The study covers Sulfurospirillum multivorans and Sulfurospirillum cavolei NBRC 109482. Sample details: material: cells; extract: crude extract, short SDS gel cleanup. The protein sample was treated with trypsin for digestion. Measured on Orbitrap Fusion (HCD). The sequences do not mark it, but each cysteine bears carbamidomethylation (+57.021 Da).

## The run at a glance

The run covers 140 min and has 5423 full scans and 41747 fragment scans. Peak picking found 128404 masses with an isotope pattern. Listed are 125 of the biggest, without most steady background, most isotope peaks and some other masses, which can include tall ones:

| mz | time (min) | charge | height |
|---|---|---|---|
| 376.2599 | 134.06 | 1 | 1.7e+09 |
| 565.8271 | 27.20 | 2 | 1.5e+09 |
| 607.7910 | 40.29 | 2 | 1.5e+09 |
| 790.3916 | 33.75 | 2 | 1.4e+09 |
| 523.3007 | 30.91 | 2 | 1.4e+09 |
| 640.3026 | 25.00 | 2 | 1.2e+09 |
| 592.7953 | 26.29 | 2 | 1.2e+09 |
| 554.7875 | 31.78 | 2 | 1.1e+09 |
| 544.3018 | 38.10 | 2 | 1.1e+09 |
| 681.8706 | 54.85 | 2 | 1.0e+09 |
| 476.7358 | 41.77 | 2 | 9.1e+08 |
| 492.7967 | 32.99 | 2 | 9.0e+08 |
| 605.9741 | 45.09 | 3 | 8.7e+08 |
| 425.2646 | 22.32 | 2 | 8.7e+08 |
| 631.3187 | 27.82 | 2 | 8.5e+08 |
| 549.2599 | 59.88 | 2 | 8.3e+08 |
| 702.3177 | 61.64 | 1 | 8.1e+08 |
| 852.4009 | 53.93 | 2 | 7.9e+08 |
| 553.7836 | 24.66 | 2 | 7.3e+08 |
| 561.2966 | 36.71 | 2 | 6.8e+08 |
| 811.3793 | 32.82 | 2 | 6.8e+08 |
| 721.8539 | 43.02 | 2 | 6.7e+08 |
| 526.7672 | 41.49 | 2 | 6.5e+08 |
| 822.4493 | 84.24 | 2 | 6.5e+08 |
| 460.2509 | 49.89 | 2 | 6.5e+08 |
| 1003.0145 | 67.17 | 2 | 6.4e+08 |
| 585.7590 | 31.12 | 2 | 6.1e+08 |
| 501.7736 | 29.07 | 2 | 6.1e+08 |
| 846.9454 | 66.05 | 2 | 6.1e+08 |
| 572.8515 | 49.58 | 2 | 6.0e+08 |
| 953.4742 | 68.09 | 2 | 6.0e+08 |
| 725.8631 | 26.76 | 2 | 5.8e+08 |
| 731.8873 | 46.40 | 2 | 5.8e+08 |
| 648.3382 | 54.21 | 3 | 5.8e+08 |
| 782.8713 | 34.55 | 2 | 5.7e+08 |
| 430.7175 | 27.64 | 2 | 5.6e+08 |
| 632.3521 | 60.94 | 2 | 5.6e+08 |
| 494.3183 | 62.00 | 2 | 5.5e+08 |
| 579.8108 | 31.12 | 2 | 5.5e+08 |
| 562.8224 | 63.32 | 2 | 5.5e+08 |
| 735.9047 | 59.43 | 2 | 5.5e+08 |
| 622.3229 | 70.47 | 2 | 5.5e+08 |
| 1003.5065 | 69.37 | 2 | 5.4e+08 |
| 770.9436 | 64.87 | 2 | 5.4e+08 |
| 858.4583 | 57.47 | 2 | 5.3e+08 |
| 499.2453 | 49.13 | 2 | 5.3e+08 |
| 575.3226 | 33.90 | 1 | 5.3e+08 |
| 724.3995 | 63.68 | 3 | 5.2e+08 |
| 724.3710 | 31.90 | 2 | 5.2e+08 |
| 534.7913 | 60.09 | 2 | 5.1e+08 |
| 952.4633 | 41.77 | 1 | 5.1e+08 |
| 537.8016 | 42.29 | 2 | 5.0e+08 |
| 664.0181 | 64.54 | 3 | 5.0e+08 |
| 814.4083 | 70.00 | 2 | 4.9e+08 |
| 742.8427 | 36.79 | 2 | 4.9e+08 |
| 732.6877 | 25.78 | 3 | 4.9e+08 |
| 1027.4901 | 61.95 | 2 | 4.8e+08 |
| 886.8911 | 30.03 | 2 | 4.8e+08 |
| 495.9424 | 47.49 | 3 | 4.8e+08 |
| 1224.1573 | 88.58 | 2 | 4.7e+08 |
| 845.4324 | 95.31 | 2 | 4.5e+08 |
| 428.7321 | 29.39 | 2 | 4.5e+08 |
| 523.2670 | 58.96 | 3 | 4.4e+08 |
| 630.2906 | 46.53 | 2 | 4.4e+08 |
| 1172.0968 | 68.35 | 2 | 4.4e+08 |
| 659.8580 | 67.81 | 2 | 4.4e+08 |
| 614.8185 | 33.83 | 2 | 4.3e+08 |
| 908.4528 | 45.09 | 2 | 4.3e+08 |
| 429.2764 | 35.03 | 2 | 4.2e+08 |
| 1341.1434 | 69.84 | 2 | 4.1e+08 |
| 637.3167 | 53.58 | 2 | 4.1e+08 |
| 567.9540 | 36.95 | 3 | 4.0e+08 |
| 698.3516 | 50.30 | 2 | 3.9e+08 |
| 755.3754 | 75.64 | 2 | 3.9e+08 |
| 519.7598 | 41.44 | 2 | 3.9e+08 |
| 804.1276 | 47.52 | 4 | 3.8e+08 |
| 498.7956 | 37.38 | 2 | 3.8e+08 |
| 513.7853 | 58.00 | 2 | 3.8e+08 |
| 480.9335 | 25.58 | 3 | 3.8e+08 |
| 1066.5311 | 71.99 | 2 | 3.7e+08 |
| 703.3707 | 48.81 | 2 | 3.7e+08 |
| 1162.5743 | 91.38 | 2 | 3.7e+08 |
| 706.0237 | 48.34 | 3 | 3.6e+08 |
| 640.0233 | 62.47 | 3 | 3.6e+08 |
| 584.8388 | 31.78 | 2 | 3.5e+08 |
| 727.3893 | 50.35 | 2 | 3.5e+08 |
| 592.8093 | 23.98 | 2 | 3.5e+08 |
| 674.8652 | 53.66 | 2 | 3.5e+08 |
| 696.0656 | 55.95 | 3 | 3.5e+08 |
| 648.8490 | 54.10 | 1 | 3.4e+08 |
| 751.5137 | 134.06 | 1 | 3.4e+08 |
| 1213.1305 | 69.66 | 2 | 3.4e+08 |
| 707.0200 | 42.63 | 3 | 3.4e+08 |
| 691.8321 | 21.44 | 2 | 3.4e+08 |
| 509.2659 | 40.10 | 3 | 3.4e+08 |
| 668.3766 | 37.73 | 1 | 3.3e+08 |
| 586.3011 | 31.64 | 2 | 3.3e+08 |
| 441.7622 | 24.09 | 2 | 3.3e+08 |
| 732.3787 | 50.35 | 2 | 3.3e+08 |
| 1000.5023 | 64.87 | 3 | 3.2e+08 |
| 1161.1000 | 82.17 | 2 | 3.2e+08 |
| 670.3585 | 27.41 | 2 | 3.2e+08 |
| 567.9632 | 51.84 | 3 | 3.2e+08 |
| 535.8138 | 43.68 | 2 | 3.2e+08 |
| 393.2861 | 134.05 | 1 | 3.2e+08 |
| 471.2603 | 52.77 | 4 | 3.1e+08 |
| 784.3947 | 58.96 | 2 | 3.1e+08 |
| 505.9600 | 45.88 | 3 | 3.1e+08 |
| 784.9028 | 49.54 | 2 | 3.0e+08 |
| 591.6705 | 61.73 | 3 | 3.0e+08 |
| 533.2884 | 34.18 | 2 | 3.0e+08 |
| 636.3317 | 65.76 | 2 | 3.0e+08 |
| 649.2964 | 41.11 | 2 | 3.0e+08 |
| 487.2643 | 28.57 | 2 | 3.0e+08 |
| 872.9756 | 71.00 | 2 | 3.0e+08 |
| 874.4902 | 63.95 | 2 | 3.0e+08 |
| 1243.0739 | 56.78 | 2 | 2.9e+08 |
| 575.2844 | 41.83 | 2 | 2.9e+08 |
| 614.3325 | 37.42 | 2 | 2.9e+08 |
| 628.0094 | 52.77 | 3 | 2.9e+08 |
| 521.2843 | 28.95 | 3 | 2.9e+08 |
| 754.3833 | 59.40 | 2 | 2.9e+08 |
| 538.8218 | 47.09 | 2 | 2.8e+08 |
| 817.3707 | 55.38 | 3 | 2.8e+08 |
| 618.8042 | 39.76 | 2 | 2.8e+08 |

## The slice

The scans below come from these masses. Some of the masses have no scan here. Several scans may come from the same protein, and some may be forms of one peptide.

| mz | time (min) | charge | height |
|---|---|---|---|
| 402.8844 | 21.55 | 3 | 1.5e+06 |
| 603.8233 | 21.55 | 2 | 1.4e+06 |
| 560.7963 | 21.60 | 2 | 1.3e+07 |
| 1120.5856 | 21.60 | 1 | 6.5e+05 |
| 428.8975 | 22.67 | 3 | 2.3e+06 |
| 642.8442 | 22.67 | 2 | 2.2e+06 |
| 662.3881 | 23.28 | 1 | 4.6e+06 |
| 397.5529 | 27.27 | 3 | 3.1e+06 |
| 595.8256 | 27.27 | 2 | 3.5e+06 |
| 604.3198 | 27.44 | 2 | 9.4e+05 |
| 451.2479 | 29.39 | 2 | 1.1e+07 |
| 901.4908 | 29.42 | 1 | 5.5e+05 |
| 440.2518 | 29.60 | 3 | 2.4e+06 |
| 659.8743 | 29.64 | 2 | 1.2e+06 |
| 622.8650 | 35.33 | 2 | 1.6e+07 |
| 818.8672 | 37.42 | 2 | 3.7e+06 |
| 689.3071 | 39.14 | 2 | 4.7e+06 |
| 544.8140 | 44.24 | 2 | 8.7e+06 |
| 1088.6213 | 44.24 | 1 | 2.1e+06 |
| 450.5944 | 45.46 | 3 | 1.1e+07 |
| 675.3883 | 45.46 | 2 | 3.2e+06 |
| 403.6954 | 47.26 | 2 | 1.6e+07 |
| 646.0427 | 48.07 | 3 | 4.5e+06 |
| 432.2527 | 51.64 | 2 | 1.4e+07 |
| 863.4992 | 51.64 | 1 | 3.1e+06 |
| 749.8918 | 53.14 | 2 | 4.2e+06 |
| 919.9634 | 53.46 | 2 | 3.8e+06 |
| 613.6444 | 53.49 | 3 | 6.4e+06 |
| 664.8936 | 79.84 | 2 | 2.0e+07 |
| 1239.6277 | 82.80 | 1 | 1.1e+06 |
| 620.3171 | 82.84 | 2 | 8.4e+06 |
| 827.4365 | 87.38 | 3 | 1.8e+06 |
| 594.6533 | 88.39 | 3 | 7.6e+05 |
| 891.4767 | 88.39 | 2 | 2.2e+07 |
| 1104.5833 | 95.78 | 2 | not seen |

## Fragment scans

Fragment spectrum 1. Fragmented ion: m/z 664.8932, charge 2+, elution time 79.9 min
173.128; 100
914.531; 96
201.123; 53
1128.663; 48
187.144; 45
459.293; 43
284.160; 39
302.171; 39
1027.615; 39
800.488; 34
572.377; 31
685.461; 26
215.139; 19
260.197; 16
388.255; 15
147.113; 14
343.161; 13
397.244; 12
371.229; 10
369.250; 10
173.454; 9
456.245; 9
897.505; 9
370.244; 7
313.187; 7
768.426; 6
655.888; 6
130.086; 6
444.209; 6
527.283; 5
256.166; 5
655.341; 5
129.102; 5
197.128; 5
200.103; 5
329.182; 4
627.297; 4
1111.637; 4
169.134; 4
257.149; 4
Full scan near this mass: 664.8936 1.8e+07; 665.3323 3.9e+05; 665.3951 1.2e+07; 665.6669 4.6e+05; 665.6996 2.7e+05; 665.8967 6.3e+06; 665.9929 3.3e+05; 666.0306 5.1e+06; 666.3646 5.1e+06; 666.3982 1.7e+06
Leading candidate: SLTLNDLLAQIK, probability 99%
From: DUF5644 domain-containing protein (SMUL_1336, A0AA86E2A7)
Fragment ions: a2 = 173.128 | y8 = 914.531 | b2 = 201.123 | y10 = 1128.663 | int LT-28 = 187.144 | y4 = 459.293 | b3-18 = 284.160 | b3 = 302.171 | y9 = 1027.615 | y7 = 800.488 | y5 = 572.377 | y6 = 685.461 | int LT = 215.139 | y2 = 260.197 | y3 = 388.255 | y1 = 147.113 | int LND = 343.161 | b4-18 = 397.244 | y3-17 = 371.229 | int LNDL = 456.245 | y8-17 = 897.505 | y3-18 = 370.244 | int LAQ = 313.187 | p-18^2+ = 655.888 | y1-17 = 130.086 | int TLND = 444.209 | y1-18 = 129.102 | int LT-18 = 197.128 | int AQ = 200.103 | int TLN = 329.182 | b6-17 = 627.297 | y10-17 = 1111.637

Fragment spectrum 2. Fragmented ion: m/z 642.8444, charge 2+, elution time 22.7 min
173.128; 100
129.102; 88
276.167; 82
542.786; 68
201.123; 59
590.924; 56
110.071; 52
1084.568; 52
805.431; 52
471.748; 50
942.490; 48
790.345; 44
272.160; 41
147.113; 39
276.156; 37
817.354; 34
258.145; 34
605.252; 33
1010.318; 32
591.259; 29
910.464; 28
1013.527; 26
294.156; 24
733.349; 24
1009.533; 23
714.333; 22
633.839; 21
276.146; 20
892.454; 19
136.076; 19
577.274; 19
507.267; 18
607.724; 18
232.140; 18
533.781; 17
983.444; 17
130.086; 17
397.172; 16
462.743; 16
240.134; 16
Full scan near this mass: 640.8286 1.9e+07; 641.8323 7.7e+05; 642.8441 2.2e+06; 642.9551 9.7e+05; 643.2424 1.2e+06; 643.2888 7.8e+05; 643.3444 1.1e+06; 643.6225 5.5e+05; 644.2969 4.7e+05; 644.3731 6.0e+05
Leading candidate: TVAAHTDTLVEK, probability 99%
From: Hydrolase (SMUL_1293, A0AA86AL87)
Fragment ions: a2 = 173.128 | y1-18 = 129.102 | y10^2+ = 542.786 | b2 = 201.123 | imm H = 110.071 | y10 = 1084.568 | y7 = 805.431 | y8^2+ = 471.748 | y8 = 942.490 | b3 = 272.160 | y1 = 147.113 | y2 = 276.156 | y2-18 = 258.145 | b9 = 910.464 | y9 = 1013.527 | b10 = 1009.533 | p-18^2+ = 633.839 | b9-18 = 892.454 | y9^2+ = 507.267 | y10-18^2+ = 533.781 | y1-17 = 130.086 | y8-18^2+ = 462.743
Probably co-isolated: GVHYETQESYKDEEGR (3+), giving y2 = 232.140 | b3 = 294.156 | y5 = 605.252 | y6 = 733.349 | y8 = 983.444

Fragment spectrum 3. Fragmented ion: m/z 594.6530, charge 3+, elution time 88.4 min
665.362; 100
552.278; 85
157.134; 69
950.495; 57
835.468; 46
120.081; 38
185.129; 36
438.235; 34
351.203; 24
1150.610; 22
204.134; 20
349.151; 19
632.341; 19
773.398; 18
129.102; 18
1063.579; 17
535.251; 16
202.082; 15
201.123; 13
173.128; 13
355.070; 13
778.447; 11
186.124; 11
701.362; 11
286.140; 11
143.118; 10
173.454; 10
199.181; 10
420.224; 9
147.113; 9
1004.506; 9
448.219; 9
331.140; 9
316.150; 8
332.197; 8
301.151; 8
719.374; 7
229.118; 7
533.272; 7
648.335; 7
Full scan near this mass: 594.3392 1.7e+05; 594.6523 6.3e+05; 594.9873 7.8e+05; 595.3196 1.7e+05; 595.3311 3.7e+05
Leading candidate: ALFSNVSLDGLINSFGK, probability 99%
From: DUF5644 domain-containing protein (SMUL_1336, A0AA86E2A7)
Fragment ions: y6 = 665.362 | y5 = 552.278 | a2 = 157.134 | y9 = 950.495 | y8 = 835.468 | imm F = 120.081 | b2 = 185.129 | y4 = 438.235 | y3 = 351.203 | y11 = 1150.610 | y2 = 204.134 | int FSN = 349.151 | b6 = 632.341 | y1-18 = 129.102 | y10 = 1063.579 | y5-17 = 535.251 | int SN = 202.082 | int SL = 201.123 | int SL-28 = 173.128 | y7 = 778.447 | y2-18 = 186.124 | b7-18 = 701.362 | int LDG = 286.140 | y4-18 = 420.224 | y1 = 147.113 | b10 = 1004.506 | int FSNV = 448.219 | int FSN-18 = 331.140 | int SLD = 316.150 | b3 = 332.197 | int SNV = 301.151 | b7 = 719.374 | int LD = 229.118 | b5 = 533.272 | y6-17 = 648.335

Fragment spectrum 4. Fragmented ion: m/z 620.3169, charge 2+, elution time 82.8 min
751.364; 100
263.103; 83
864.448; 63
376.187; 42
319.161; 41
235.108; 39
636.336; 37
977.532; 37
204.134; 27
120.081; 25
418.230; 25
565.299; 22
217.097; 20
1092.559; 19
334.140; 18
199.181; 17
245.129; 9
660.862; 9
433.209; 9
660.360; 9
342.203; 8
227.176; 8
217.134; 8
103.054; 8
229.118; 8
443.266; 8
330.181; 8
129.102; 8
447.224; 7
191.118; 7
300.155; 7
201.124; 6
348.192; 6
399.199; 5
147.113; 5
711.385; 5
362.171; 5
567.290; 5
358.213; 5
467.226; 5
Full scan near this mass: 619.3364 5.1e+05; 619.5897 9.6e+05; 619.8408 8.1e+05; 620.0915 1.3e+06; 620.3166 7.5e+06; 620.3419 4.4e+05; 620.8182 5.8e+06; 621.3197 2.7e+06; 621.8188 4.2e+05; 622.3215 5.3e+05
Leading candidate: FDLLDAFVDGK, probability 99%
From: DUF5644 domain-containing protein (SMUL_1336, A0AA86E2A7)
Fragment ions: y7 = 751.364 | b2 = 263.103 | y8 = 864.448 | b3 = 376.187 | y3 = 319.161 | a2 = 235.108 | y6 = 636.336 | y9 = 977.532 | y2 = 204.134 | imm F = 120.081 | y4 = 418.230 | y5 = 565.299 | y10 = 1092.559 | int DAF = 334.140 | int LL-28 = 199.181 | int DAFV = 433.209 | int DLL = 342.203 | int LL = 227.176 | int DL = 229.118 | y1-18 = 129.102 | int LDAF = 447.224 | int LDA = 300.155 | int DL-28 = 201.124 | a3 = 348.192 | y1 = 147.113 | int FVD = 362.171

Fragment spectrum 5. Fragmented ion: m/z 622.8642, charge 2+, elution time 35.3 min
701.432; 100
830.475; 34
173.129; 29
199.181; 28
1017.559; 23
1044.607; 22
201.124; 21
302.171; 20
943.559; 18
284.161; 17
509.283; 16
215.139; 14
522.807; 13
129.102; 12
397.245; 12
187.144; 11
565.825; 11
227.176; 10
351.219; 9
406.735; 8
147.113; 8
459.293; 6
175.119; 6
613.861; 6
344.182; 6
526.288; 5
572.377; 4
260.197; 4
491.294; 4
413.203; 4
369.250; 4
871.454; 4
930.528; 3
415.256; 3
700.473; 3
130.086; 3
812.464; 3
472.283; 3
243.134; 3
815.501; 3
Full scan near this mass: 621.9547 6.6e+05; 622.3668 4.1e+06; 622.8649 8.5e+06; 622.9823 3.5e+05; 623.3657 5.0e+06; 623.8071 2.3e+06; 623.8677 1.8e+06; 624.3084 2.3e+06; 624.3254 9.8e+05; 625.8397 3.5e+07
Leading candidate: SLTLEPLSTKR, probability 99%
From: DUF5644 domain-containing protein (SMUL_1336, A0AA86E2A7)
Fragment ions: y6 = 701.432 | y7 = 830.475 | a2 = 173.129 | y9 = 1044.607 | b2 = 201.124 | b3 = 302.171 | y8 = 943.559 | b3-18 = 284.161 | int LT = 215.139 | y9^2+ = 522.807 | b4-18 = 397.245 | int LT-28 = 187.144 | y6^2+ = 351.219 | y7-18^2+ = 406.735 | y1 = 175.119 | p-18^2+ = 613.861 | int TLE = 344.182 | b5-18 = 526.288 | y4 = 491.294 | b4 = 415.256 | y7-18 = 812.464 | y8^2+ = 472.283 | int LE = 243.134

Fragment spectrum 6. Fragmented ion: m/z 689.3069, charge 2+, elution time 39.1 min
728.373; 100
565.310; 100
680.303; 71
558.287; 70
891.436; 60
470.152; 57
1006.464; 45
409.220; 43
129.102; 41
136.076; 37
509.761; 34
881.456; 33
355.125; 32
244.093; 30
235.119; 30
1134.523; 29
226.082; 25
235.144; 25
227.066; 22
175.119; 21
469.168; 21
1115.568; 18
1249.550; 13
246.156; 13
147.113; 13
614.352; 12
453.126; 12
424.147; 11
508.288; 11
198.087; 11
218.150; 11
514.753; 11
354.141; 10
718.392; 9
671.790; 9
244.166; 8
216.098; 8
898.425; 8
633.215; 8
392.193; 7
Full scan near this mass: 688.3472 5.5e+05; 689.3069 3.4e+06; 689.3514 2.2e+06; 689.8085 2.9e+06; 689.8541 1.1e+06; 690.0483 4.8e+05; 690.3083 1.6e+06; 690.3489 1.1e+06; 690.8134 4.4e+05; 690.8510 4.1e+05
Leading candidate: QDQDYYGVYAR, probability 99%
From: Organic solvent tolerance protein OstA (ostA, A0AA86ALL4)
Fragment ions: y6 = 728.373 | y5 = 565.310 | p-18^2+ = 680.303 | y7 = 891.436 | b4-17 = 470.152 | y8 = 1006.464 | y3 = 409.220 | imm Y = 136.076 | b3-17 = 355.125 | b2 = 244.093 | y9 = 1134.523 | b2-18 = 226.082 | b2-17 = 227.066 | y1 = 175.119 | b4-18 = 469.168 | y10 = 1249.550 | y2 = 246.156 | y4 = 508.288 | b3-18 = 354.141 | a2 = 216.098 | b5-17 = 633.215 | y3-17 = 392.193

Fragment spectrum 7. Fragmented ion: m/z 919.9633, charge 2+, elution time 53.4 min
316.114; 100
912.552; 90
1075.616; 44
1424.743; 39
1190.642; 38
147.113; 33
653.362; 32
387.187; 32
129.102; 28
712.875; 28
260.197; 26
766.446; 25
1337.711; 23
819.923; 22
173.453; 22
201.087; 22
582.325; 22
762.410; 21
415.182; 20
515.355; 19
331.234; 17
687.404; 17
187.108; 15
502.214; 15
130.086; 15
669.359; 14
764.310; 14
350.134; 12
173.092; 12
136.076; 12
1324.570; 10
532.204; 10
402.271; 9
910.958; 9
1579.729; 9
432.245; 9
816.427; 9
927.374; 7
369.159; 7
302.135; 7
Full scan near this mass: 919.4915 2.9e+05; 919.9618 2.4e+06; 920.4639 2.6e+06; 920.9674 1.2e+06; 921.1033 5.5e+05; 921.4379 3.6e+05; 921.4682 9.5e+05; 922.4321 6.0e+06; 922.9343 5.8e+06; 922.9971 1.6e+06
Leading candidate: AEDVSFDYPKGDLAALK, probability 99%
From: DUF5644 domain-containing protein (SMUL_1336, A0AA86E2A7)
Fragment ions: b3 = 316.114 | y9 = 912.552 | y10 = 1075.616 | y13 = 1424.743 | y11 = 1190.642 | y1 = 147.113 | a4 = 387.187 | y1-18 = 129.102 | y13^2+ = 712.875 | y2 = 260.197 | y12 = 1337.711 | y15^2+ = 819.923 | b2 = 201.087 | int PKGDLA = 582.325 | y14^2+ = 762.410 | b4 = 415.182 | y5 = 515.355 | y3 = 331.234 | y7 = 687.404 | int VS = 187.108 | b5 = 502.214 | y1-17 = 130.086 | y12^2+ = 669.359 | b7 = 764.310 | int SFD = 350.134 | a2 = 173.092 | imm Y = 136.076 | b12 = 1324.570 | y4 = 402.271 | p-18^2+ = 910.958 | b15 = 1579.729 | b8 = 927.374 | int DVS = 302.135

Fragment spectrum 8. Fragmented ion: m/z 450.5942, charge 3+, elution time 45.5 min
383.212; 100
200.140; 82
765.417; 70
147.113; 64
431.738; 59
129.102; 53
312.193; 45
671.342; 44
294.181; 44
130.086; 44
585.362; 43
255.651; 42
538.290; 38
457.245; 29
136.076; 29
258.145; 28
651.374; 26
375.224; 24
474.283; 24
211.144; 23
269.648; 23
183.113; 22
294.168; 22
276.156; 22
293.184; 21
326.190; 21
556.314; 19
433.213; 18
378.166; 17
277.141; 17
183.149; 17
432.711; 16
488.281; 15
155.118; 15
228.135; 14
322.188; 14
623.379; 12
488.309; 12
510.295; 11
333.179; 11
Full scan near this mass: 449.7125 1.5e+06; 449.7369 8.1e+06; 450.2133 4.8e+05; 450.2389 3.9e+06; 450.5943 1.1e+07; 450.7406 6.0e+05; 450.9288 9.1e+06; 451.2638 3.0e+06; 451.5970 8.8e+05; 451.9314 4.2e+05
Leading candidate: HRPFLNPLVEK, probability 99%
From: DUF5644 domain-containing protein (SMUL_1336, A0AA86E2A7)
Fragment ions: b6^2+ = 383.212 | int LN-28 = 200.140 | b6 = 765.417 | y1 = 147.113 | b7^2+ = 431.738 | y1-18 = 129.102 | y1-17 = 130.086 | y5 = 585.362 | b4 = 538.290 | y2-18 = 258.145 | b5 = 651.374 | y3 = 375.224 | int PL = 211.144 | b4^2+ = 269.648 | b2 = 294.168 | y2 = 276.156 | y5^2+ = 293.184 | b5^2+ = 326.190 | b2-17 = 277.141 | int PL-28 = 183.149 | b8^2+ = 488.281 | int LN = 228.135 | a5 = 623.379 | y4 = 488.309 | a4 = 510.295

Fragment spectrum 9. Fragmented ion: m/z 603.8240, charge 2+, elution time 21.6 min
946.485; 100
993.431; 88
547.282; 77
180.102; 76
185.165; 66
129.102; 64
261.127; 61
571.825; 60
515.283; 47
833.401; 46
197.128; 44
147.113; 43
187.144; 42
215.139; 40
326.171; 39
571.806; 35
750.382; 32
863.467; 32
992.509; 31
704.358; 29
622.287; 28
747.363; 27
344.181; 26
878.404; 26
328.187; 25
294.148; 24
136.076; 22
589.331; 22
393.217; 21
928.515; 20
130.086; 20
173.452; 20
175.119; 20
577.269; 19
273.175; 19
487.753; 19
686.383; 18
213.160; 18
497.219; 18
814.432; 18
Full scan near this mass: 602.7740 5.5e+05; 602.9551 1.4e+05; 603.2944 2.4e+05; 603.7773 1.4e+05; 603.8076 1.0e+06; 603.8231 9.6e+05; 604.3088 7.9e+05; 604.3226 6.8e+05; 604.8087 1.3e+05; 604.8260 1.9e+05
Leading candidate: ITELKNDVM[Oxidation]K, probability 99%
From: DUF5644 domain-containing protein (SMUL_1336, A0AA86E2A7)
Fragment ions: y9^2+ = 547.282 | y1-18 = 129.102 | p-64^2+ = 571.825 | y9-64^2+ = 515.283 | b2-18 = 197.128 | y1 = 147.113 | a2 = 187.144 | b2 = 215.139 | b3-18 = 326.171 | y6 = 750.382 | y7 = 863.467 | y8 = 992.509 | y5 = 622.287 | b3 = 344.181 | y2 = 294.148 | y3 = 393.217 | y8-64 = 928.515 | y1-17 = 130.086 | y8-18^2+ = 487.753 | y6-64 = 686.383 | b7 = 814.432

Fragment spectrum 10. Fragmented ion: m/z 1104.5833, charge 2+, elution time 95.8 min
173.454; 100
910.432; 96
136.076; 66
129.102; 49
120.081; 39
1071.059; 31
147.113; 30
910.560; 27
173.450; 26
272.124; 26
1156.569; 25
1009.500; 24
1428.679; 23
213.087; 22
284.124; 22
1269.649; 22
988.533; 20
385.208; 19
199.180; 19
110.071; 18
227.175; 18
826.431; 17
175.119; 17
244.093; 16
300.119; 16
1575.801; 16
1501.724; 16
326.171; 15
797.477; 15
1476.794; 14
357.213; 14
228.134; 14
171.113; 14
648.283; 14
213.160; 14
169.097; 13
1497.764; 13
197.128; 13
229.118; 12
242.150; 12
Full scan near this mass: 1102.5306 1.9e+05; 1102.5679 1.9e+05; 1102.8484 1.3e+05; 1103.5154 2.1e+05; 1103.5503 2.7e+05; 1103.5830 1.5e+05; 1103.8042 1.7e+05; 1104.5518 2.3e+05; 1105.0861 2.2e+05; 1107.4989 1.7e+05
Leading candidate: LLADQGIDILFVPYWTDTK, probability 90%
From: Hydrolase (SMUL_1293, A0AA86AL87)
Fragment ions: y7 = 910.432 | imm Y = 136.076 | y1-18 = 129.102 | imm F = 120.081 | y1 = 147.113 | y9 = 1156.569 | y8 = 1009.500 | y10 = 1269.649 | a2 = 199.180 | b2 = 227.175 | b8 = 826.431 | y12 = 1497.764

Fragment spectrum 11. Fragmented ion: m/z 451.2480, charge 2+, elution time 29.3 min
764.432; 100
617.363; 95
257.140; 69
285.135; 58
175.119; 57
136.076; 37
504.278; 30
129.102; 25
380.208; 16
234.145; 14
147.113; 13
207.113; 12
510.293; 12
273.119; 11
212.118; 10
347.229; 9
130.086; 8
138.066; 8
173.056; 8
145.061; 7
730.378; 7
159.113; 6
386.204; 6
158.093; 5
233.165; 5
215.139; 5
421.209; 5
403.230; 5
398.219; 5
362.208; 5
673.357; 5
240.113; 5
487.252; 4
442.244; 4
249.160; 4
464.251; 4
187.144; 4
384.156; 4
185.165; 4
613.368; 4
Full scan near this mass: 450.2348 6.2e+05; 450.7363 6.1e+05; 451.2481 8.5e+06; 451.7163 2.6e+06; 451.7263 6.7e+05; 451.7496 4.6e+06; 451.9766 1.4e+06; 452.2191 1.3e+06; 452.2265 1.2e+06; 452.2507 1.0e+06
Leading candidate: HFITIDR, probability 99%
From: DUF5644 domain-containing protein (SMUL_1336, A0AA86E2A7)
Fragment ions: y6 = 764.432 | y5 = 617.363 | a2 = 257.140 | b2 = 285.135 | y1 = 175.119 | y4 = 504.278 | b3-18 = 380.208 | y2-17 = 273.119 | y3-17 = 386.204 | y1-17 = 158.093 | int IT = 215.139 | y3 = 403.230 | b3 = 398.219 | int FIT = 362.208 | y4-17 = 487.252 | p-18^2+ = 442.244 | int IT-28 = 187.144

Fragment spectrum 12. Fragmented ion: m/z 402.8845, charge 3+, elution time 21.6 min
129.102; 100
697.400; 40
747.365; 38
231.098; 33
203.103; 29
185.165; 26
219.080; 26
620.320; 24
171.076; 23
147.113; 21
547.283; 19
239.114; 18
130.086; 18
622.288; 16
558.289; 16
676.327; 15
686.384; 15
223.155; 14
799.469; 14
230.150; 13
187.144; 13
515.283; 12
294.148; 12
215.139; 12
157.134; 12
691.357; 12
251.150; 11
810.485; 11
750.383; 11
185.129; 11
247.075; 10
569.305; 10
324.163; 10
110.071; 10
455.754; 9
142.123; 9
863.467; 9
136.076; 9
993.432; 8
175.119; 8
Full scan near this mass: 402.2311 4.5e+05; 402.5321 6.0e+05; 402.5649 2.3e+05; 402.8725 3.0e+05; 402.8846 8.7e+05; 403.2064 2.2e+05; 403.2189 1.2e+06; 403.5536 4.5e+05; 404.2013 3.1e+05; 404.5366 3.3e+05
Same neutral mass as scan 9, in a different charge state and at about the same time. Shared peaks include that scan's b2, y1, y2, y5, y6, y7 and y9^2+.
Leading candidate: ITELKNDVM[Oxidation]K, probability 99%
From: DUF5644 domain-containing protein (SMUL_1336, A0AA86E2A7)
Fragment ions: y1-18 = 129.102 | y1 = 147.113 | y9^2+ = 547.283 | y1-17 = 130.086 | y5 = 622.288 | y5-64 = 558.289 | y6-64 = 686.384 | y7-64 = 799.469 | y2-64 = 230.150 | a2 = 187.144 | y9-64^2+ = 515.283 | y2 = 294.148 | b2 = 215.139 | y6 = 750.383 | y7 = 863.467

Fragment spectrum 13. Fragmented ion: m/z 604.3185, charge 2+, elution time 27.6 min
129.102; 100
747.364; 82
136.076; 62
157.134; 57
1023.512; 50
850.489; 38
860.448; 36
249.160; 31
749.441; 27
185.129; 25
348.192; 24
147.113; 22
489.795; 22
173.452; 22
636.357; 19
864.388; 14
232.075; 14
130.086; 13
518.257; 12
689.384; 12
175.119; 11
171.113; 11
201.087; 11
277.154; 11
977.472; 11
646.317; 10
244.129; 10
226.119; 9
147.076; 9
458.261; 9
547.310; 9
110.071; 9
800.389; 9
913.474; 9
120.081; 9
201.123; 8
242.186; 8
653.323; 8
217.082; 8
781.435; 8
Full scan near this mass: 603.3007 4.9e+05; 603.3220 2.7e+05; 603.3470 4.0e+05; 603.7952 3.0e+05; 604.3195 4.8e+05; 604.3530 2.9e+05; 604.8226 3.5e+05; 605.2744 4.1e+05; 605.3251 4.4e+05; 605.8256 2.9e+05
Leading candidate: AIYITQNGEAK, probability 99%
From: Antitoxin (SMUL_0628, A0AA86DXC7)
Fragment ions: y1-18 = 129.102 | y7 = 747.364 | imm Y = 136.076 | a2 = 157.134 | y9 = 1023.512 | y8 = 860.448 | int IY-28 = 249.160 | b2 = 185.129 | b3 = 348.192 | y1 = 147.113 | y1-17 = 130.086 | y5 = 518.257 | int EA = 201.087 | int IY = 277.154 | y6 = 646.317 | y2-17 = 201.123

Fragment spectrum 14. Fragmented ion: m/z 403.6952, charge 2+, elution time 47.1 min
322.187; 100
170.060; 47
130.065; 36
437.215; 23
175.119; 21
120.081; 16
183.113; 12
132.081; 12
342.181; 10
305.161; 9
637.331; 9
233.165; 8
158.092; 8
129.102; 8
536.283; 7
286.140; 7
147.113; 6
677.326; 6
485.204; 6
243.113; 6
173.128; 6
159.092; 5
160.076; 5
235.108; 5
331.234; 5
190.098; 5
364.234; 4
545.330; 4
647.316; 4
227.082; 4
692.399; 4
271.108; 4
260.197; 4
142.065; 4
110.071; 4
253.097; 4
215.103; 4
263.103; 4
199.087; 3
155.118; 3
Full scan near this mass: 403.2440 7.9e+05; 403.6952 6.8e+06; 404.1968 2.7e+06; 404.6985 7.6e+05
Leading candidate: none found

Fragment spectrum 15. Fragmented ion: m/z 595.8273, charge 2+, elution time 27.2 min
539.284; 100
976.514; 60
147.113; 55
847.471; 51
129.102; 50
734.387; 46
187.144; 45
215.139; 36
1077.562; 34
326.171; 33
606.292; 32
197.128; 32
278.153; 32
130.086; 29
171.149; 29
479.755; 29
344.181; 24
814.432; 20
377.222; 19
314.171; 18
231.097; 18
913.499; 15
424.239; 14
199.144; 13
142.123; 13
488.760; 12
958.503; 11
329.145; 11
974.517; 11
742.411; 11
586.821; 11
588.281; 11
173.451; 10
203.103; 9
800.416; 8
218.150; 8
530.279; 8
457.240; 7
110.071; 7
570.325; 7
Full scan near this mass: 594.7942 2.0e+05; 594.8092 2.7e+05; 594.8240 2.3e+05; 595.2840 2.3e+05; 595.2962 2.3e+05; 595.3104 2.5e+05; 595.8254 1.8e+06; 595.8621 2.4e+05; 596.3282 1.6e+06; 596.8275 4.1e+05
Against scan 12, the neutral mass is about 15.99 Da lighter. Shared peaks include scan 12's b2 and y1. Shifted by that mass, divided by the ion's charge: scan 12's y2 to 278.153, y5 to 606.292, y6 to 734.387, y7 to 847.471, y9^2+ to 539.284.
Leading candidate: ITELKNDVMK, probability 99%
From: DUF5644 domain-containing protein (SMUL_1336, A0AA86E2A7)
Fragment ions: y9^2+ = 539.284 | y8 = 976.514 | y1 = 147.113 | y7 = 847.471 | y1-18 = 129.102 | y6 = 734.387 | a2 = 187.144 | b2 = 215.139 | y9 = 1077.562 | b3-18 = 326.171 | y5 = 606.292 | b2-18 = 197.128 | y2 = 278.153 | y1-17 = 130.086 | y8-18^2+ = 479.755 | b3 = 344.181 | b7 = 814.432 | y3 = 377.222 | int TE = 231.097 | b8 = 913.499 | y7^2+ = 424.239 | y8^2+ = 488.760 | y8-18 = 958.503 | int NDV = 329.145 | p-18^2+ = 586.821 | y5-18 = 588.281 | int TE-28 = 203.103 | y9-18^2+ = 530.279 | int KNDV = 457.240

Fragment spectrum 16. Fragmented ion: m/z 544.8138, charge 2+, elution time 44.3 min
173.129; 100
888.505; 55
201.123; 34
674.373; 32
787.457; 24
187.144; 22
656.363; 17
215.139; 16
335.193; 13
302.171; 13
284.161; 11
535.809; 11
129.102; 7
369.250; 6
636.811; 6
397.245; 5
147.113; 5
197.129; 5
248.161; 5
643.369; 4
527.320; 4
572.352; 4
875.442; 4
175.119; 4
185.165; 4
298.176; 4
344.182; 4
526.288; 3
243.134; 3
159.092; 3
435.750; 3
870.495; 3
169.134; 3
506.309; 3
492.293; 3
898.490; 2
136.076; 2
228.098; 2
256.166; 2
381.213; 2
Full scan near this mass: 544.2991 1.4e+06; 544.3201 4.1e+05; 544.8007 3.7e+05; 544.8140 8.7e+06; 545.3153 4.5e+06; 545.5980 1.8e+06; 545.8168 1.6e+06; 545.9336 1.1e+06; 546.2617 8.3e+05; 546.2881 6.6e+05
Compared with scan 5, the neutral mass is about 156.10 Da lighter. The peaks in common include that scan's b2 and b3. Moved by the same mass: that scan's y4 to 335.193 (y3 here), y7 to 674.373 (y6 here), y8 to 787.457 (y7 here), y9 to 888.505 (y8 here).
Leading candidate: SLTLEPLSTK, probability 99%
From: DUF5644 domain-containing protein (SMUL_1336, A0AA86E2A7)
Fragment ions: a2 = 173.129 | y8 = 888.505 | b2 = 201.123 | y6 = 674.373 | y7 = 787.457 | int LT-28 = 187.144 | y6-18 = 656.363 | int LT = 215.139 | y3 = 335.193 | b3 = 302.171 | b3-18 = 284.161 | p-18^2+ = 535.809 | y1-18 = 129.102 | b4-18 = 397.245 | y1 = 147.113 | int LT-18 = 197.129 | y2 = 248.161 | y5-18 = 527.320 | int PLS = 298.176 | int TLE = 344.182 | b5-18 = 526.288 | int LE = 243.134 | y8-18^2+ = 435.750 | y8-18 = 870.495 | y9-18^2+ = 492.293

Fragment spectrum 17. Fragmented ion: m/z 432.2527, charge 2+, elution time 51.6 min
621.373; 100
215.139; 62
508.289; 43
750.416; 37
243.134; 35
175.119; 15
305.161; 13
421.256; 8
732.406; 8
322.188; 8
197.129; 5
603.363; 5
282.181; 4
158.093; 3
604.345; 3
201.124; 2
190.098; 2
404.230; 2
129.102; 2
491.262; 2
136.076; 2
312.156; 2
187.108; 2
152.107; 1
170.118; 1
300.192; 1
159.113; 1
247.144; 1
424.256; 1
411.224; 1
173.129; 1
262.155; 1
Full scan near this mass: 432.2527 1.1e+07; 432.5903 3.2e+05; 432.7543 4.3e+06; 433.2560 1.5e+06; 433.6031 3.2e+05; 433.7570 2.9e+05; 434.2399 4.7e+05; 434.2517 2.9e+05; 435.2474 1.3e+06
Leading candidate: LELSVFR, probability 99%
From: DUF5644 domain-containing protein (SMUL_1336, A0AA86E2A7)
Fragment ions: y5 = 621.373 | a2 = 215.139 | y4 = 508.289 | y6 = 750.416 | b2 = 243.134 | y1 = 175.119 | y2-17 = 305.161 | y3 = 421.256 | y6-18 = 732.406 | y2 = 322.188 | y5-18 = 603.363 | int LSV-18 = 282.181 | y1-17 = 158.093 | y5-17 = 604.345 | int LS = 201.124 | y3-17 = 404.230 | y4-17 = 491.262 | int SV = 187.108 | int LSV = 300.192 | int SV-28 = 159.113 | int VF = 247.144 | int LS-28 = 173.129

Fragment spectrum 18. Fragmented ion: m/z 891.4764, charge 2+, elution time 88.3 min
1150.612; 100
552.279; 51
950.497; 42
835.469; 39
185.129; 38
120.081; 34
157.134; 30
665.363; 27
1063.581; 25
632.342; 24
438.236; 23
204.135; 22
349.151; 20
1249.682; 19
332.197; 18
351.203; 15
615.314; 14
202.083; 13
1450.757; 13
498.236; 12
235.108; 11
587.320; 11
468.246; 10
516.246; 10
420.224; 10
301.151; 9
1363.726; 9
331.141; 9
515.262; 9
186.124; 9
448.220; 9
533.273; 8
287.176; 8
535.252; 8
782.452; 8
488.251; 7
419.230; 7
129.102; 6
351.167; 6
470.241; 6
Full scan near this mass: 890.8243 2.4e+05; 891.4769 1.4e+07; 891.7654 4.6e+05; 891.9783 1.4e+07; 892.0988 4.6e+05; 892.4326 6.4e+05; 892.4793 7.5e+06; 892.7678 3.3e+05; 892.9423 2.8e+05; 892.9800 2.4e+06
Same neutral mass as scan 3, at another charge and at about the same time. Recurring here: that scan's y3, y4, y5, y6, y8, y9, y10 and y11.
Leading candidate: ALFSNVSLDGLINSFGK, probability 99%
From: DUF5644 domain-containing protein (SMUL_1336, A0AA86E2A7)
Fragment ions: y11 = 1150.612 | y5 = 552.279 | y9 = 950.497 | y8 = 835.469 | b2 = 185.129 | imm F = 120.081 | a2 = 157.134 | y6 = 665.363 | y10 = 1063.581 | b6 = 632.342 | y4 = 438.236 | y2 = 204.135 | int FSN = 349.151 | y12 = 1249.682 | b3 = 332.197 | y3 = 351.203 | b6-17 = 615.314 | int SN = 202.083 | y14 = 1450.757 | int FS = 235.108 | b5-17 = 516.246 | y4-18 = 420.224 | int SNV = 301.151 | y13 = 1363.726 | int FSN-18 = 331.141 | b5-18 = 515.262 | y2-18 = 186.124 | int FSNV = 448.220 | b5 = 533.273 | y5-17 = 535.252 | b4 = 419.230 | y1-18 = 129.102

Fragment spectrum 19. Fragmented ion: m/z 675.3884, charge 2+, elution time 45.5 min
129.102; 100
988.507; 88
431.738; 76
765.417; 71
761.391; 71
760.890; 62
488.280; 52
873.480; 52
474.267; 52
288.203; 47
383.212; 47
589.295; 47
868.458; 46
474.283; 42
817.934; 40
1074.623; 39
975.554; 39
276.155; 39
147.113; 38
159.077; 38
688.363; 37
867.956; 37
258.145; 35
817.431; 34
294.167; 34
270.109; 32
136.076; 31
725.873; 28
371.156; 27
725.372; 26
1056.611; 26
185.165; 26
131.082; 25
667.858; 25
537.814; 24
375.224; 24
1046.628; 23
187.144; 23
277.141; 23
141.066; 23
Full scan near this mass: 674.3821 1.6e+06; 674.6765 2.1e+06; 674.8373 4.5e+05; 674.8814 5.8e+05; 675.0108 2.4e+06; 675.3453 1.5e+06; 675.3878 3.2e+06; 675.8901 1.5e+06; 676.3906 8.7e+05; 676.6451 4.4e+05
The same neutral mass as scan 8, in a different charge state and at about the same time. Shared peaks include scan 8's b2, b6, b6^2+, b7^2+, b8^2+, y1, y2 and y3.
Leading candidate: HRPFLNPLVEK, probability 99%
From: DUF5644 domain-containing protein (SMUL_1336, A0AA86E2A7)
Fragment ions: y1-18 = 129.102 | b7^2+ = 431.738 | b6 = 765.417 | b8^2+ = 488.280 | b6^2+ = 383.212 | b9 = 1074.623 | b8 = 975.554 | y2 = 276.155 | y1 = 147.113 | y2-18 = 258.145 | b2 = 294.167 | y9 = 1056.611 | b9^2+ = 537.814 | y3 = 375.224 | a9 = 1046.628 | b2-17 = 277.141

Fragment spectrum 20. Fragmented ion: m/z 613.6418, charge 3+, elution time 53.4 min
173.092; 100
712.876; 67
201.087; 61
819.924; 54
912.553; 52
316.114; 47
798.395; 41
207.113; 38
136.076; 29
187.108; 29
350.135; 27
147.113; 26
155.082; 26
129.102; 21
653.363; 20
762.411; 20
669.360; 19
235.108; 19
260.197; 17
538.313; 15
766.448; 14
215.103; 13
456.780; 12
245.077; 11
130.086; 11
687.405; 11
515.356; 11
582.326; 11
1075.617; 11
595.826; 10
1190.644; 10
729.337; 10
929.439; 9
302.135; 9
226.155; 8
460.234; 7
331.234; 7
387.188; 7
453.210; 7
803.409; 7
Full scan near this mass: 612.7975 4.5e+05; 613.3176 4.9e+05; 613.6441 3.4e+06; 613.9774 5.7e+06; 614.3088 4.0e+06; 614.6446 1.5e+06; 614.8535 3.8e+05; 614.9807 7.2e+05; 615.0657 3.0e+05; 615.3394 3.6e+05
The same neutral mass as scan 7, in a different charge state and at about the same time. Shared peaks include that scan's y7, y9, y10, y11, y12^2+, y13^2+, y14^2+ and y15^2+.
Leading candidate: AEDVSFDYPKGDLAALK, probability 99%
From: DUF5644 domain-containing protein (SMUL_1336, A0AA86E2A7)
Fragment ions: a2 = 173.092 | y13^2+ = 712.876 | b2 = 201.087 | y15^2+ = 819.924 | y9 = 912.553 | b3 = 316.114 | int SF-28 = 207.113 | imm Y = 136.076 | int VS = 187.108 | int SFD = 350.135 | y1 = 147.113 | y1-18 = 129.102 | y14^2+ = 762.411 | y12^2+ = 669.360 | int SF = 235.108 | y2 = 260.197 | y10^2+ = 538.313 | int DV = 215.103 | y9^2+ = 456.780 | int ED = 245.077 | y1-17 = 130.086 | y7 = 687.405 | y5 = 515.356 | int PKGDLA = 582.326 | y10 = 1075.617 | y11^2+ = 595.826 | y11 = 1190.644 | int DVS = 302.135 | int PK = 226.155 | y3 = 331.234

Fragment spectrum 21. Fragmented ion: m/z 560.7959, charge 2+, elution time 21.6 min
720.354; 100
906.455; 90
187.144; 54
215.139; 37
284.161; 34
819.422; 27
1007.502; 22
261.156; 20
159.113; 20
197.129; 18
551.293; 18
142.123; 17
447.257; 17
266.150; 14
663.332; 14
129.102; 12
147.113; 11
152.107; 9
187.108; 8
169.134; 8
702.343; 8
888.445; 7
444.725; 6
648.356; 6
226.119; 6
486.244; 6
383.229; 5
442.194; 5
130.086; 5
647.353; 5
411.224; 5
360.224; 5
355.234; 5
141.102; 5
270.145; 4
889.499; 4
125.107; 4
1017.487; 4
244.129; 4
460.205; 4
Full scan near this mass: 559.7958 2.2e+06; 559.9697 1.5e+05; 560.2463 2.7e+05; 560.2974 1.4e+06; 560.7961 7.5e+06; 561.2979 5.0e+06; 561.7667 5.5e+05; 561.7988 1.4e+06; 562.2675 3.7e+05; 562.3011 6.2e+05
Leading candidate: LTSVGTDSVNK, probability 99%
From: Organic solvent tolerance protein OstA (ostA, A0AA86ALL4)
Fragment ions: y7 = 720.354 | y9 = 906.455 | a2 = 187.144 | b2 = 215.139 | b3-18 = 284.161 | y8 = 819.422 | y10 = 1007.502 | y2 = 261.156 | int SV-28 = 159.113 | b2-18 = 197.129 | y4 = 447.257 | y6 = 663.332 | y1-18 = 129.102 | y1 = 147.113 | int SV = 187.108 | y7-18 = 702.343 | y9-18 = 888.445 | y9-18^2+ = 444.725 | b4-18 = 383.229 | y1-17 = 130.086 | y3 = 360.224 | y2-17 = 244.129

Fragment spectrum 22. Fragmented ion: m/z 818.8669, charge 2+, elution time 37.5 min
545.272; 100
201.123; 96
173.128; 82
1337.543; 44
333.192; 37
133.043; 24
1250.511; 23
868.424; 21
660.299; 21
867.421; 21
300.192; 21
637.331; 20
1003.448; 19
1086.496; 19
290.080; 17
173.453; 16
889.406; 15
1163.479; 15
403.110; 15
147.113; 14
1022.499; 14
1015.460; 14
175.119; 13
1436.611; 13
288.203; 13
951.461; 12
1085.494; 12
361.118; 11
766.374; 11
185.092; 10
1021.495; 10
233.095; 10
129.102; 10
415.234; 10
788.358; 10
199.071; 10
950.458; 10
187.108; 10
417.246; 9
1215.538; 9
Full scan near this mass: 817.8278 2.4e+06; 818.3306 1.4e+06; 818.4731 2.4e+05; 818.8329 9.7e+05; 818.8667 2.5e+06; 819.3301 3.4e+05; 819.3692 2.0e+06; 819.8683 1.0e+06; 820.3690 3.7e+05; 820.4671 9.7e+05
Leading candidate: SIVSSCNTQDPDWK, probability 99%
From: Organic solvent tolerance protein OstA (ostA, A0AA86ALL4)
Fragment ions: y4 = 545.272 | b2 = 201.123 | a2 = 173.128 | y11 = 1337.543 | y2 = 333.192 | imm C(cam) = 133.043 | y10 = 1250.511 | y5 = 660.299 | b3 = 300.192 | y8 = 1003.448 | y7 = 889.406 | y9 = 1163.479 | y1 = 147.113 | y12 = 1436.611 | y1-18 = 129.102 | y6 = 788.358 | int VS = 187.108
Probably co-isolated: EMCEAM[Oxidation]TEGYEIR (2+), giving y1 = 175.119 | y2 = 288.203 | y3 = 417.246 | y5 = 637.331 | y6 = 766.374 | y7 = 867.421 | y9 = 1085.494

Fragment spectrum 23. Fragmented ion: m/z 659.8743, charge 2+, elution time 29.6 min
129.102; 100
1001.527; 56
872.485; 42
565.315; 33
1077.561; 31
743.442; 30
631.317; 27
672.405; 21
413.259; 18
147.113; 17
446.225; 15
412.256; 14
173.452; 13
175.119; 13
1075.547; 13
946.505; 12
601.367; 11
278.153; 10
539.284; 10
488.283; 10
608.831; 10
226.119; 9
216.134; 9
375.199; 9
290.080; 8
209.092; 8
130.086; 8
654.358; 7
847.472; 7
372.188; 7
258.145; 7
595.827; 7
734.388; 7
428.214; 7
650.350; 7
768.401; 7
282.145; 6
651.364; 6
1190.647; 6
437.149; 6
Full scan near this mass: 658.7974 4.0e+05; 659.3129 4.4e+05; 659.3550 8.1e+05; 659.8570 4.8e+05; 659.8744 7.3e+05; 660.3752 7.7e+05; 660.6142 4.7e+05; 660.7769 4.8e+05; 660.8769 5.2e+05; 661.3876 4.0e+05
Compared with scan 15, this peptide measures about 128.09 Da heavier. Shared peaks include that scan's y1, y2, y6, y7, y9 and y9^2+.
Leading candidate: KITELKNDVMK, probability 99%
From: DUF5644 domain-containing protein (SMUL_1336, A0AA86E2A7)
Fragment ions: y1-18 = 129.102 | y9 = 1077.561 | y1 = 147.113 | y2 = 278.153 | y9^2+ = 539.284 | y1-17 = 130.086 | y7 = 847.472 | y10^2+ = 595.827 | y6 = 734.388 | p-17^2+ = 651.364 | y10 = 1190.647
Probably co-isolated: TSKEEAALLAER (2+), giving y1 = 175.119 | y3 = 375.199 | b4 = 446.225 | y4 = 488.283 | y5 = 601.367 | y6 = 672.405 | y7 = 743.442 | y8 = 872.485 | y9 = 1001.527

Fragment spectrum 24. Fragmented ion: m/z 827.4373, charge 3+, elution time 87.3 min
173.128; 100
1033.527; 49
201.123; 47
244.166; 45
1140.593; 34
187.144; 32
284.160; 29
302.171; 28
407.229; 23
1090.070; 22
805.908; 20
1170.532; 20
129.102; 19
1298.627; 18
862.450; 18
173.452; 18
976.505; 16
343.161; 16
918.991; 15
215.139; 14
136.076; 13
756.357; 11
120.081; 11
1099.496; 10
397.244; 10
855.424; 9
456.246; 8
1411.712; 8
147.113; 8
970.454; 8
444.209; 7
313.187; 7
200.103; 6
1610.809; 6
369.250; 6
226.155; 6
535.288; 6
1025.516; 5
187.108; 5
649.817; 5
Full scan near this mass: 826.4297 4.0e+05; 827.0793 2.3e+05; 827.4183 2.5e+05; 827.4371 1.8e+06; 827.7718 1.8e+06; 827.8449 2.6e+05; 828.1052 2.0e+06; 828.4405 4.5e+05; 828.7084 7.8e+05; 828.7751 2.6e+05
Against scan 1, the neutral mass is about 1151.52 Da heavier. Shared peaks include scan 1's b2, b3 and y1. Shifted by that mass: scan 1's y2 to 1411.712 (y12 here), y4 to 1610.809 (y14 here).
Leading candidate: SLTLNDLLAQIKAEDVSFDYPK, probability 99%
From: DUF5644 domain-containing protein (SMUL_1336, A0AA86E2A7)
Fragment ions: a2 = 173.128 | y18^2+ = 1033.527 | b2 = 201.123 | y2 = 244.166 | y20^2+ = 1140.593 | int LT-28 = 187.144 | b3-18 = 284.160 | b3 = 302.171 | y3 = 407.229 | y19^2+ = 1090.070 | y14^2+ = 805.908 | y10 = 1170.532 | y1-18 = 129.102 | y11 = 1298.627 | y15^2+ = 862.450 | y17^2+ = 976.505 | int LND = 343.161 | y16^2+ = 918.991 | int LT = 215.139 | imm Y = 136.076 | y6 = 756.357 | imm F = 120.081 | y9 = 1099.496 | b4-18 = 397.244 | y7 = 855.424 | int LNDL = 456.246 | y12 = 1411.712 | y1 = 147.113 | y8 = 970.454 | int TLND = 444.209 | int LAQ = 313.187 | int AQ = 200.103 | y14 = 1610.809 | y2-18 = 226.155 | int VS = 187.108 | y11^2+ = 649.817

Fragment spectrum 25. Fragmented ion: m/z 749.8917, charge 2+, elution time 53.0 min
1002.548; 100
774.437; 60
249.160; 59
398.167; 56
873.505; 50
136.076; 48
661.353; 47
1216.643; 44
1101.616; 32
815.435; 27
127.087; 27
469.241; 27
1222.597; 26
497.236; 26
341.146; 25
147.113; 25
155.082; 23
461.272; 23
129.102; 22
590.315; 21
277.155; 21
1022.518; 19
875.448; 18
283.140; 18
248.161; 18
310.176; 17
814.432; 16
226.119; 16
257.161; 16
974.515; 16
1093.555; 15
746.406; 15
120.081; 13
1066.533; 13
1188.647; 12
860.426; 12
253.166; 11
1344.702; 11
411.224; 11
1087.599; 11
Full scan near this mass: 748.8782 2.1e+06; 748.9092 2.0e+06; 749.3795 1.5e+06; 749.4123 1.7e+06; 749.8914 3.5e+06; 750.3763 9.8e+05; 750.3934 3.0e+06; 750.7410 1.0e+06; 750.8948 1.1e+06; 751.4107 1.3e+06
Leading candidate: GPQDVEVLAENVTK, probability 99%
From: Organic solvent tolerance protein OstA (ostA, A0AA86ALL4)
Fragment ions: y9 = 1002.548 | y7 = 774.437 | b4 = 398.167 | y8 = 873.505 | y6 = 661.353 | y11 = 1216.643 | y10 = 1101.616 | a2 = 127.087 | a5 = 469.241 | b5 = 497.236 | int PQD = 341.146 | y1 = 147.113 | b2 = 155.082 | y4 = 461.272 | y1-18 = 129.102 | y5 = 590.315 | b3 = 283.140 | y2 = 248.161 | int PQ = 226.119 | y12 = 1344.702

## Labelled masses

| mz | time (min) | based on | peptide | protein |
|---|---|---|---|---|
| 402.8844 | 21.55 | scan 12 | ITELKNDVM[Oxidation]K | DUF5644 domain-containing protein (A0AA86E2A7) |
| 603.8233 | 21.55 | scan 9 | ITELKNDVM[Oxidation]K | DUF5644 domain-containing protein (A0AA86E2A7) |
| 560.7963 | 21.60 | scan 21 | LTSVGTDSVNK | ostA |
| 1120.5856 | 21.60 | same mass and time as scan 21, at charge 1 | LTSVGTDSVNK | ostA |
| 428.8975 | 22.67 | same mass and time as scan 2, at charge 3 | TVAAHTDTLVEK | Hydrolase (A0AA86AL87) |
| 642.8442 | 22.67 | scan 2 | TVAAHTDTLVEK | Hydrolase (A0AA86AL87) |
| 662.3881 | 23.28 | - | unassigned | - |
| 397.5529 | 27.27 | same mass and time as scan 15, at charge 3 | ITELKNDVMK | DUF5644 domain-containing protein (A0AA86E2A7) |
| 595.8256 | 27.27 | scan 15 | ITELKNDVMK | DUF5644 domain-containing protein (A0AA86E2A7) |
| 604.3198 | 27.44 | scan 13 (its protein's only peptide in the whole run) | AIYITQNGEAK | Antitoxin (A0AA86DXC7) (rests on one peptide) |
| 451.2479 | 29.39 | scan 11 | HFITIDR | DUF5644 domain-containing protein (A0AA86E2A7) |
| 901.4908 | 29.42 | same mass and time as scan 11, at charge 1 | HFITIDR | DUF5644 domain-containing protein (A0AA86E2A7) |
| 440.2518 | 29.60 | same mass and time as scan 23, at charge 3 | KITELKNDVMK | DUF5644 domain-containing protein (A0AA86E2A7) |
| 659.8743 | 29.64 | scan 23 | KITELKNDVMK | DUF5644 domain-containing protein (A0AA86E2A7) |
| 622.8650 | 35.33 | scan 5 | SLTLEPLSTKR | DUF5644 domain-containing protein (A0AA86E2A7) |
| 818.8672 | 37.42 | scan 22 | SIVSSCNTQDPDWK | ostA |
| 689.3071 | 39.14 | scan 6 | QDQDYYGVYAR | ostA |
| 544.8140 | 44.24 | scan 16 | SLTLEPLSTK | DUF5644 domain-containing protein (A0AA86E2A7) |
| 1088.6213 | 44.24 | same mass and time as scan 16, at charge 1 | SLTLEPLSTK | DUF5644 domain-containing protein (A0AA86E2A7) |
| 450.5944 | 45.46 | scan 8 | HRPFLNPLVEK | DUF5644 domain-containing protein (A0AA86E2A7) |
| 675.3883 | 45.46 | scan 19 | HRPFLNPLVEK | DUF5644 domain-containing protein (A0AA86E2A7) |
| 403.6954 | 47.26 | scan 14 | unassigned | - |
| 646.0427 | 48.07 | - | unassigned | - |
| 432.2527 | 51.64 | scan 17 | LELSVFR | DUF5644 domain-containing protein (A0AA86E2A7) |
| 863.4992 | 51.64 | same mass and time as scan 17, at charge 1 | LELSVFR | DUF5644 domain-containing protein (A0AA86E2A7) |
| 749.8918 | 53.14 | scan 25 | GPQDVEVLAENVTK | ostA |
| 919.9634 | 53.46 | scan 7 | AEDVSFDYPKGDLAALK | DUF5644 domain-containing protein (A0AA86E2A7) |
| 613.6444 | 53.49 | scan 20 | AEDVSFDYPKGDLAALK | DUF5644 domain-containing protein (A0AA86E2A7) |
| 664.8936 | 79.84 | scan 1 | SLTLNDLLAQIK | DUF5644 domain-containing protein (A0AA86E2A7) |
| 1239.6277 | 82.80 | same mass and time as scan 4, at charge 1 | FDLLDAFVDGK | DUF5644 domain-containing protein (A0AA86E2A7) |
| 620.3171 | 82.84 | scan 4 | FDLLDAFVDGK | DUF5644 domain-containing protein (A0AA86E2A7) |
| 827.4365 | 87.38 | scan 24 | SLTLNDLLAQIKAEDVSFDYPK | DUF5644 domain-containing protein (A0AA86E2A7) |
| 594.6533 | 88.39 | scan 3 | ALFSNVSLDGLINSFGK | DUF5644 domain-containing protein (A0AA86E2A7) |
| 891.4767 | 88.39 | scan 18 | ALFSNVSLDGLINSFGK | DUF5644 domain-containing protein (A0AA86E2A7) |
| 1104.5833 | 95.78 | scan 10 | LLADQGIDILFVPYWTDTK | Hydrolase (A0AA86AL87) |

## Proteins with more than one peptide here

- Scans 1, 3, 4, 5, 7, 8, 9, 11, 12, 15, 16, 17, 18, 19, 20, 23 and 24: 12 peptides of DUF5644 domain-containing protein (SMUL_1336, A0AA86E2A7). These scans cover residues 5-11, 25-60, 65-92, 108-118 and 196-217 of its 225 residues.
- Scans 2 and 10: 2 peptides of Hydrolase (SMUL_1293, A0AA86AL87). These scans cover residues 289-300 and 388-406 of its 521 residues.
- Scans 6, 21, 22 and 25: 4 peptides of Organic solvent tolerance protein OstA (ostA, A0AA86ALL4). These scans cover residues 29-42, 139-152, 341-351 and 674-684 of its 713 residues.